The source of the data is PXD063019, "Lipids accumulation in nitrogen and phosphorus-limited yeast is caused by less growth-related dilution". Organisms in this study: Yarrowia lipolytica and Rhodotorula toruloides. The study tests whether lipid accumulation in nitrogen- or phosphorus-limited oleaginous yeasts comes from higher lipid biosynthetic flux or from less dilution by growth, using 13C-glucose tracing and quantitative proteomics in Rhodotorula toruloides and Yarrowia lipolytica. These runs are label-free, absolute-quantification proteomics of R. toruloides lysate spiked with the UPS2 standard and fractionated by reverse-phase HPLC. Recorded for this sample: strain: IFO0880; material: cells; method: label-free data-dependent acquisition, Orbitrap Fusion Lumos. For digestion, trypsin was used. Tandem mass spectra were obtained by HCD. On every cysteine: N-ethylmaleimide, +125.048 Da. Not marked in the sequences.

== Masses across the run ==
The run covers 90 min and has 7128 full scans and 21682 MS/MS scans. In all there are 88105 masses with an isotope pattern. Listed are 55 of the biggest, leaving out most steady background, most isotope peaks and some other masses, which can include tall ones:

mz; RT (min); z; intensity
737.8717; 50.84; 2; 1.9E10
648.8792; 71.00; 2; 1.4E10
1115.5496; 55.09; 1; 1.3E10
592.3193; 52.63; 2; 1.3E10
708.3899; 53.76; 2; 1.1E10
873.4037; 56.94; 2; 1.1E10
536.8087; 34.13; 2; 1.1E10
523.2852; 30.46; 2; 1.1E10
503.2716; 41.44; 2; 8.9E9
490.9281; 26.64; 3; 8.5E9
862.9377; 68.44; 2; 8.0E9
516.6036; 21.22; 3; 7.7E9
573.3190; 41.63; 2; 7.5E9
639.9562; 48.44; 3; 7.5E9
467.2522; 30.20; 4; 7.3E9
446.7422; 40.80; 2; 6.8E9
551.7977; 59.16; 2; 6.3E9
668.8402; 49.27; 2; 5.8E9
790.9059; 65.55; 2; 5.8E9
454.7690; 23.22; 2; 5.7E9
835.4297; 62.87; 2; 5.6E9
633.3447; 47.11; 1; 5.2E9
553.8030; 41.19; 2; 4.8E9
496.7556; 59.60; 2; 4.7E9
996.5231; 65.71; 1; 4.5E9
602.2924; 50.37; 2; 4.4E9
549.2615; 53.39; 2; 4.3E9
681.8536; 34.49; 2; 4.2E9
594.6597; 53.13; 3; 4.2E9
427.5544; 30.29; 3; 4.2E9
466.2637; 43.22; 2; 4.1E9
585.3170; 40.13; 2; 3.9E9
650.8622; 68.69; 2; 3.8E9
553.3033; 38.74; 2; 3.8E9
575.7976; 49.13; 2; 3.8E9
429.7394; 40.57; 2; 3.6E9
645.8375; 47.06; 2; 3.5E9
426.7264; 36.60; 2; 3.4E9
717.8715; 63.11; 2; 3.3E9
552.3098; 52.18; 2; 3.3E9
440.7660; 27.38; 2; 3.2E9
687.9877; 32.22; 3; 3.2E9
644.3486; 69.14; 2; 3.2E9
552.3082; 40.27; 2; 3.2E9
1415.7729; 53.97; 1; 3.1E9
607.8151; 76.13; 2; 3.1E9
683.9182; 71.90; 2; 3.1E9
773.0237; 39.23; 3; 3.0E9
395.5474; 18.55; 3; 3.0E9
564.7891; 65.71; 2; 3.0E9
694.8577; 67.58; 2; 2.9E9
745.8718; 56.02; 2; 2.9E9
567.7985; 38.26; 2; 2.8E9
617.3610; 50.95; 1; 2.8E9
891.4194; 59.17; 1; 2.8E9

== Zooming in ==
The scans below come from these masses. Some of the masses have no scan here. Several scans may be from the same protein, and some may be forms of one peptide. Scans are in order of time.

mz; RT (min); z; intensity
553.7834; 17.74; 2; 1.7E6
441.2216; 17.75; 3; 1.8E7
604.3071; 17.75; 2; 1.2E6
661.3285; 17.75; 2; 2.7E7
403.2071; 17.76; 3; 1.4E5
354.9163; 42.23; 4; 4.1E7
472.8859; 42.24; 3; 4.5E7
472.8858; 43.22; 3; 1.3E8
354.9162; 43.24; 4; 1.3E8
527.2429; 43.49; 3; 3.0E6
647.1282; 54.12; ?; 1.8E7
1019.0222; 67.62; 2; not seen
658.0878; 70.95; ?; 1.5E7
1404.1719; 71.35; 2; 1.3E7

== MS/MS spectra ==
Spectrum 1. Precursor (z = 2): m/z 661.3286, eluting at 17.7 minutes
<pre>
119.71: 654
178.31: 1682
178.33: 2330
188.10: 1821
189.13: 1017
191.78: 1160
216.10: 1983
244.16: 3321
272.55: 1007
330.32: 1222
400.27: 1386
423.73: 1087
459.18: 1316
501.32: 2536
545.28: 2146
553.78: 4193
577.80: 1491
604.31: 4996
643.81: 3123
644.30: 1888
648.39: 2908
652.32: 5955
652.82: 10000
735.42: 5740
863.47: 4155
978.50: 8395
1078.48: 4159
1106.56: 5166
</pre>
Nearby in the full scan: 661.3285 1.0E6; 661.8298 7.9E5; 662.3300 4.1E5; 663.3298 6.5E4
Likeliest peptide: NTQDQSFTRPK
Estimated confidence: confident
Source protein: U3 small nucleolar RNA-associated protein 25 (FGENESH: predicted gene_5.538, A0A0K3CEY5)
Peak labels: a2 (188.10), b2 (216.10), y2 (244.16), y3 (400.27), y7-NH3 2+ (423.73), b4 (459.18), y4 (501.32), y9-NH3 2+ (545.28), y9 2+ (553.78), y10 2+ (604.31), y5 (648.39), prec-H2O 2+ (652.32), prec-NH3 2+ (652.82), y6 (735.42), y7 (863.47), y8 (978.50), b9 (1078.48), y9 (1106.56)

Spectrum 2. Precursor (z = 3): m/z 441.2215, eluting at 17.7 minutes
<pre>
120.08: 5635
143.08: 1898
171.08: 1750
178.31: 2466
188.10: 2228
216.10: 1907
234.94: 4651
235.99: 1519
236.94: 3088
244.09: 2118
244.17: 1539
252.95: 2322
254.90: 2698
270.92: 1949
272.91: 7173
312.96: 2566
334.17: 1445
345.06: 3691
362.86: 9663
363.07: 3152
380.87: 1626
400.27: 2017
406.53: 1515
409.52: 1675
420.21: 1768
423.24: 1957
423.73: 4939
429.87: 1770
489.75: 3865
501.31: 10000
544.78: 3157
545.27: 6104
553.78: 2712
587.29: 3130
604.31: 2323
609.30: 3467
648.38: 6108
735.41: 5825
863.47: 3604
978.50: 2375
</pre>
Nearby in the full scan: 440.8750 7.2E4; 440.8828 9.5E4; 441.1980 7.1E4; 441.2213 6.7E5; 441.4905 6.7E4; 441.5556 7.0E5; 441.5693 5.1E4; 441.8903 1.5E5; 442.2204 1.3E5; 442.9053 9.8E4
Same neutral mass as scan 1, in a different charge state and at about the same time. Shared peaks include that scan's y3, y4, y5, y6, y7, y8, y9 2+ and y10 2+.
Likeliest peptide: NTQDQSFTRPK
Estimated confidence: confident
Source protein: U3 small nucleolar RNA-associated protein 25 (FGENESH: predicted gene_5.538, A0A0K3CEY5)
Peak labels: immonium F (120.08), a2 (188.10), b2 (216.10), internal QD (244.09), y2 (244.17), y3 (400.27), y7-H2O 2+ (423.24), y7-NH3 2+ (423.73), y8 2+ (489.75), y4 (501.31), y9-H2O 2+ (544.78), y9-NH3 2+ (545.27), y9 2+ (553.78), y10 2+ (604.31), y5 (648.38), y6 (735.41), y7 (863.47), y8 (978.50)

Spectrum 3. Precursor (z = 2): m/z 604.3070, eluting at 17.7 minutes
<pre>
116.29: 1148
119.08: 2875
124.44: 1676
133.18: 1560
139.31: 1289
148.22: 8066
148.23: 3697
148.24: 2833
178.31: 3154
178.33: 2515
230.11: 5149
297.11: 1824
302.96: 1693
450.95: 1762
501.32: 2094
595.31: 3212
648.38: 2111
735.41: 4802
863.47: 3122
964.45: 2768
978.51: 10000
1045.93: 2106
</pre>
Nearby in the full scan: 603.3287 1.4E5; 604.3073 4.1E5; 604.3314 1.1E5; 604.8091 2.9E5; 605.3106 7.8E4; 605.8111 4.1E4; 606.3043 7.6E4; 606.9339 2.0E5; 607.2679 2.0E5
Against scan 1, this peptide measures about 114.04 Da lighter. The two peak together, so the shorter may have broken off the longer in the ion source. The peaks in common include scan 1's y4, y5, y6, y7 and y8. Moved by the same mass: scan 1's b9 to 964.45 (b8 here).
Likeliest peptide: TQDQSFTRPK
Estimated confidence: confident
Source protein: U3 small nucleolar RNA-associated protein 25 (FGENESH: predicted gene_5.538, A0A0K3CEY5)
Peak labels: b2 (230.11), y4 (501.32), prec-H2O 2+ (595.31), y5 (648.38), y6 (735.41), y7 (863.47), b8 (964.45), y8 (978.51)

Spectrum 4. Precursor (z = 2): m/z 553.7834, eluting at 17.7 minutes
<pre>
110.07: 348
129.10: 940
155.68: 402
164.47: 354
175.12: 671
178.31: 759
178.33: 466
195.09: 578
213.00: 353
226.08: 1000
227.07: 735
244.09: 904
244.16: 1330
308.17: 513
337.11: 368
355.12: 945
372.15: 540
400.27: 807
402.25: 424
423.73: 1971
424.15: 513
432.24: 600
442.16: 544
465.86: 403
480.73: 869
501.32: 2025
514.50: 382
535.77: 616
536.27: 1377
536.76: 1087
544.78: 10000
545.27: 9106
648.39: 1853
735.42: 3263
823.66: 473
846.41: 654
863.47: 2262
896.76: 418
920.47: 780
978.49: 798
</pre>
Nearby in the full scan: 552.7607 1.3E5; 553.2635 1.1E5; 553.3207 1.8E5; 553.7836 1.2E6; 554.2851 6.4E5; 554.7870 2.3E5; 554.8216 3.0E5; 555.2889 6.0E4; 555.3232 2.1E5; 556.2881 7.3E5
Compared with scan 3, the neutral mass is about 101.05 Da lighter. The two peak together, so the shorter may have broken off the longer in the ion source. Recurring here: scan 3's y4, y5, y6, y7 and y8.
Likeliest peptide: QDQSFTRPK
Estimated confidence: confident
Source protein: U3 small nucleolar RNA-associated protein 25 (FGENESH: predicted gene_5.538, A0A0K3CEY5)
Peak labels: y1-H2O (129.10), b2-H2O (226.08), b2-NH3 (227.07), b2 (244.09), y2 (244.16), b3-NH3 (355.12), b3 (372.15), y3 (400.27), y7-NH3 2+ (423.73), y7 2+ (432.24), b4-NH3 (442.16), b8 2+ (480.73), y4 (501.32), prec-H2O 2+ (544.78), prec-NH3 2+ (545.27), y5 (648.39), y6 (735.42), y7 (863.47), y8 (978.49)

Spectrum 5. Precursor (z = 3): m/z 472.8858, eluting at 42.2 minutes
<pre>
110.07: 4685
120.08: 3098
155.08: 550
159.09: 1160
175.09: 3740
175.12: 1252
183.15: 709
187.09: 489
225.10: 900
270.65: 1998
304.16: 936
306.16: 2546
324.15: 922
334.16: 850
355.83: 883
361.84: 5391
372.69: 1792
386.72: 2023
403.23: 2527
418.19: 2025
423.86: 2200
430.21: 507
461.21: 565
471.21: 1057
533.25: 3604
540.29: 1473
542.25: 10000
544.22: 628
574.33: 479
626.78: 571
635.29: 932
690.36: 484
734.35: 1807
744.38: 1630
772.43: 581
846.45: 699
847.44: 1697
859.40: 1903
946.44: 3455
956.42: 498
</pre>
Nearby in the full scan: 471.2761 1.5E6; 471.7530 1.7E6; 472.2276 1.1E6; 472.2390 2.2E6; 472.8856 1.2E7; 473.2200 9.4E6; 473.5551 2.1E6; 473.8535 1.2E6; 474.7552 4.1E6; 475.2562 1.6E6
Likeliest peptide: FWHSN[+0.9840]GFHVER
Estimated confidence: confident
Source protein: Isoleucine--tRNA ligase, cytoplasmic (AAT19DRAFT_13446, A0A2T0AEL0)
Peak labels: immonium H (110.07), immonium F (120.08), immonium W (159.09), y1 (175.12), internal HS (225.10), y4 2+ (270.65), y2 (304.16), a2 (306.16), internal WH (324.15), b2 (334.16), y9 3+ (361.84), y6 2+ (372.69), y3 (403.23), y10 3+ (423.86), y7 2+ (430.21), b3 (471.21), y9-H2O 2+ (533.25), y4 (540.29), y9 2+ (542.25), y10-NH3 2+ (626.78), y10 2+ (635.29), y6 (744.38), y7 (859.40), y8 (946.44)

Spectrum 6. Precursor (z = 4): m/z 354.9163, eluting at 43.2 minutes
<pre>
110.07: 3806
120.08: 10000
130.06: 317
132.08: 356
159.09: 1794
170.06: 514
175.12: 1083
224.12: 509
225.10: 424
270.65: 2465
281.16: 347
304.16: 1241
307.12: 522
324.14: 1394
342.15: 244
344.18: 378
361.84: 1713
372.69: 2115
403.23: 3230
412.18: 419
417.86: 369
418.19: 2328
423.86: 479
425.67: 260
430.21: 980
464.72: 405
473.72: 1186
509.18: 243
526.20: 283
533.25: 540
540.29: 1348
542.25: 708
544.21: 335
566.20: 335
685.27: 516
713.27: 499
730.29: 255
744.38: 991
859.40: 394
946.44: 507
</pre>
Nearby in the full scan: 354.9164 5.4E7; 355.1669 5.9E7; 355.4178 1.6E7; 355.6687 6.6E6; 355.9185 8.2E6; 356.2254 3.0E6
Same neutral mass as scan 5, at another charge. The peaks in common include scan 5's y6, y6 2+, y7, y7 2+, y8, y9 2+, y9 3+ and y10 3+.
Likeliest peptide: FWHSN[+0.9840]GFHVER
Estimated confidence: confident
Source protein: Isoleucine--tRNA ligase, cytoplasmic (AAT19DRAFT_13446, A0A2T0AEL0)
Peak labels: immonium H (110.07), immonium F (120.08), immonium W (159.09), y1 (175.12), internal HS (225.10), y4 2+ (270.65), y2 (304.16), internal WH (324.14), internal GFH (342.15), y5 2+ (344.18), y9 3+ (361.84), y6 2+ (372.69), y3 (403.23), y10 3+ (423.86), y7 2+ (430.21), y8-H2O 2+ (464.72), y8 2+ (473.72), internal WHSN[+0.9840] (526.20), y9-H2O 2+ (533.25), y4 (540.29), y9 2+ (542.25), b6-NH3 (713.27), b6 (730.29), y6 (744.38), y7 (859.40), y8 (946.44)

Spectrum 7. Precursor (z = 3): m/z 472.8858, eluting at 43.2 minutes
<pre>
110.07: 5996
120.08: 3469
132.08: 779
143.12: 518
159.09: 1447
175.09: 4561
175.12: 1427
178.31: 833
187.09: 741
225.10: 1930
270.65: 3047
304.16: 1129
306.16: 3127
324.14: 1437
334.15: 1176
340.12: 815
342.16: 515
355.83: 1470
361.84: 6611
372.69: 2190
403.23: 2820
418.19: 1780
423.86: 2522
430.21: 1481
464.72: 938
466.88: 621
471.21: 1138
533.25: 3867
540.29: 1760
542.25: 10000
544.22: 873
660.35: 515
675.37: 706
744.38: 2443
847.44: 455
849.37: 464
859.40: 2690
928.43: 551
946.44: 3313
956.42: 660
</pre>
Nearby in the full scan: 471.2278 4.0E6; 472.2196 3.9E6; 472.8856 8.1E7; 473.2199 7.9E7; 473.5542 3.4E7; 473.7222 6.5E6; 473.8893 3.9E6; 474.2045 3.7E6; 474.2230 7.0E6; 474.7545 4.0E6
Same precursor as scan 5. The peaks in common include that scan's y6, y6 2+, y7, y7 2+, y8, y9 2+, y9 3+ and y10 3+.
Likeliest peptide: FWHSN[+0.9840]GFHVER
Estimated confidence: confident
Source protein: Isoleucine--tRNA ligase, cytoplasmic (AAT19DRAFT_13446, A0A2T0AEL0)
Peak labels: immonium H (110.07), immonium F (120.08), immonium W (159.09), y1 (175.12), internal HS (225.10), y4 2+ (270.65), y2 (304.16), a2 (306.16), internal WH (324.14), b2 (334.15), internal HSN[+0.9840] (340.12), internal GFH (342.16), y9 3+ (361.84), y6 2+ (372.69), y3 (403.23), y10 3+ (423.86), y7 2+ (430.21), y8-H2O 2+ (464.72), prec-H2O 3+ (466.88), b3 (471.21), y9-H2O 2+ (533.25), y4 (540.29), y9 2+ (542.25), y6 (744.38), y7 (859.40), y8-H2O (928.43), y8 (946.44)

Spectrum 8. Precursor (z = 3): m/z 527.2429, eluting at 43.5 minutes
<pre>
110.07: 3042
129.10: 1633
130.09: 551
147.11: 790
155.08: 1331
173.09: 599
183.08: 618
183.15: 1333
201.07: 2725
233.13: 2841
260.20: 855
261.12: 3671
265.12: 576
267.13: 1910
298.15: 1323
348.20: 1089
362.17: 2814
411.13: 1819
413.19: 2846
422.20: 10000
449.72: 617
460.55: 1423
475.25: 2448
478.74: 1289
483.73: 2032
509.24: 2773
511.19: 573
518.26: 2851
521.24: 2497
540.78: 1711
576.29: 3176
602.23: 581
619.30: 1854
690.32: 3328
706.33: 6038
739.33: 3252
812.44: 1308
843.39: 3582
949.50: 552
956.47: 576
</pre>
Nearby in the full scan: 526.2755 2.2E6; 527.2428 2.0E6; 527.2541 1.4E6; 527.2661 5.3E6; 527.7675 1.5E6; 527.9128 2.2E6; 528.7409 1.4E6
Likeliest peptide: EACAMHAMNHVLK
Estimated confidence: confident
Source protein: U3 small nucleolar RNA-associated protein 25 (FGENESH: predicted gene_5.538, A0A0K3CEY5)
Peak labels: immonium H (110.07), y1-H2O (129.10), y1-NH3 (130.09), y1 (147.11), a2 (173.09), b2-H2O (183.08), y2 (260.20), b3-H2O (411.13), y11 3+ (460.55), y8 2+ (475.25), prec-H2O 3+ (521.24), y9 2+ (540.78), y10 2+ (576.29), b10-H2O 2+ (602.23), y11 2+ (690.32), y7 (812.44), y8 (949.50)

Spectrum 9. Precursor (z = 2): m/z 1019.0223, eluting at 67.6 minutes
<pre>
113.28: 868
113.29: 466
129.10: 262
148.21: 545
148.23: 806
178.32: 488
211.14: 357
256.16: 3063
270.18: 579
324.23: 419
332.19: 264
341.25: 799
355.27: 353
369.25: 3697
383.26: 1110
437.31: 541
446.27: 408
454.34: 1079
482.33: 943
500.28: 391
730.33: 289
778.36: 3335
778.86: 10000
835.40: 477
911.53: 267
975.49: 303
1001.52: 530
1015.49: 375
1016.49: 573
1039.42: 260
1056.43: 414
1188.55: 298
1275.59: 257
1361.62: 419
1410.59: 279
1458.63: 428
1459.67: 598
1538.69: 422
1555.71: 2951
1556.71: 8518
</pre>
Likeliest peptide: GVVLLPPSSGDGGWTNPAGQK
Estimated confidence: probable
Source protein: RHTO0S12e04148g1_1 (RHTO0S_12e04148g, A0A061BAL8)
Peak labels: a2 (129.10), b3 (256.16), internal LLP (324.23), y3 (332.19), a4 (341.25), b4 (369.25), a5 (454.34), b5 (482.33), y5 (500.28), y16 2+ (778.36), y10 (1015.49), y16-NH3 (1538.69), y16 (1555.71)

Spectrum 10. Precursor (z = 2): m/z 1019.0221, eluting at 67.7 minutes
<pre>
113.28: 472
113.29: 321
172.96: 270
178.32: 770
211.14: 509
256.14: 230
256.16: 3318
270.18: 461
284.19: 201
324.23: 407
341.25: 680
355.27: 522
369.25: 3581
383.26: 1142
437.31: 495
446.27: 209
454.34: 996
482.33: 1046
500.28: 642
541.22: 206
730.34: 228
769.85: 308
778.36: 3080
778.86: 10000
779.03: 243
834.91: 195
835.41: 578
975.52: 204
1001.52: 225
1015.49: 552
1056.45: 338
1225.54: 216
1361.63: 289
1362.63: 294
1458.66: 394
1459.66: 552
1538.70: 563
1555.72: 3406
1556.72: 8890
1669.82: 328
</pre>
The same precursor as scan 9 and at about the same time. Shared peaks include scan 9's b3, b4, b5, y5, y10, y16 and y16 2+.
Likeliest peptide: GVVLLPPSSGDGGWTNPAGQK
Estimated confidence: probable
Source protein: RHTO0S12e04148g1_1 (RHTO0S_12e04148g, A0A061BAL8)
Peak labels: b3 (256.16), internal LLP (324.23), a4 (341.25), b4 (369.25), a5 (454.34), b5 (482.33), y5 (500.28), internal PPSSGD (541.22), y16-NH3 2+ (769.85), y16 2+ (778.36), y17 2+ (834.91), y10 (1015.49), y14 (1361.63), y14 isotope (1362.63), y15 (1458.66), y15 isotope (1459.66), y16-NH3 (1538.70), y16 (1555.72)

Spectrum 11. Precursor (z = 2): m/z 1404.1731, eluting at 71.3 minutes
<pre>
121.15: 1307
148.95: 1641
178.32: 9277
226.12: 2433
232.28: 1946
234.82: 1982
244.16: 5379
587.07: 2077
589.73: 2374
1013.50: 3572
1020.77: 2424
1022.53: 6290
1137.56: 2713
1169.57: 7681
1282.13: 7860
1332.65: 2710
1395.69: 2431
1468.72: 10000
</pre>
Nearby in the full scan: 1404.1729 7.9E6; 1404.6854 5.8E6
Likeliest peptide: [+42.0106]-TTPQPTNPNAQFPPHDPTAQFSFPK
Estimated confidence: probable
Source protein: Isoleucine--tRNA ligase, cytoplasmic (AAT19DRAFT_13446, A0A2T0AEL0)
Peak labels: internal PQ (226.12), y2 (244.16), y18 2+ (1013.50), y9 (1022.53), y10 (1137.56), y21 2+ (1169.57), y23 2+ (1282.13), y24 2+ (1332.65), y13 (1468.72)

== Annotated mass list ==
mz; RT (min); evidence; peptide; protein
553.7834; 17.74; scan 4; QDQSFTRPK; U3 small nucleolar RNA-associated protein 25 (A0A0K3CEY5)
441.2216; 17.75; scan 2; NTQDQSFTRPK; U3 small nucleolar RNA-associated protein 25 (A0A0K3CEY5)
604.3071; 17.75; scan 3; TQDQSFTRPK; U3 small nucleolar RNA-associated protein 25 (A0A0K3CEY5)
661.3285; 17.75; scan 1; NTQDQSFTRPK; U3 small nucleolar RNA-associated protein 25 (A0A0K3CEY5)
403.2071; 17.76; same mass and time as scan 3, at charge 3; TQDQSFTRPK; U3 small nucleolar RNA-associated protein 25 (A0A0K3CEY5)
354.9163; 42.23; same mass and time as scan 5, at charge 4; FWHSN[+0.9840]GFHVER; Isoleucine--tRNA ligase, cytoplasmic (A0A2T0AEL0)
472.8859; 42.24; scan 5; FWHSN[+0.9840]GFHVER; Isoleucine--tRNA ligase, cytoplasmic (A0A2T0AEL0)
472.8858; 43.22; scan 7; FWHSN[+0.9840]GFHVER; Isoleucine--tRNA ligase, cytoplasmic (A0A2T0AEL0)
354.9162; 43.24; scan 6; FWHSN[+0.9840]GFHVER; Isoleucine--tRNA ligase, cytoplasmic (A0A2T0AEL0)
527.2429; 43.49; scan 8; EACAMHAMNHVLK; U3 small nucleolar RNA-associated protein 25 (A0A0K3CEY5)
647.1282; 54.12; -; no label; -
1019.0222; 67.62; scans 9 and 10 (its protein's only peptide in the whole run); GVVLLPPSSGDGGWTNPAGQK; RHTO0S12e04148g1_1 (A0A061BAL8) (rests on one peptide)
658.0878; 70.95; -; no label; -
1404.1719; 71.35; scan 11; [+42.0106]-TTPQPTNPNAQFPPHDPTAQFSFPK; Isoleucine--tRNA ligase, cytoplasmic (A0A2T0AEL0)

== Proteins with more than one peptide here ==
- Scans 1, 2, 3, 4 and 8: 4 peptides of U3 small nucleolar RNA-associated protein 25 (FGENESH: predicted gene_5.538, A0A0K3CEY5). These scans cover residues 230-242 and 269-279 of its 719 residues.
- Scans 5, 6, 7 and 11: 2 peptides of Isoleucine--tRNA ligase, cytoplasmic (AAT19DRAFT_13446, A0A2T0AEL0). These scans cover residues 2-26 and 86-96 of its 1117 residues.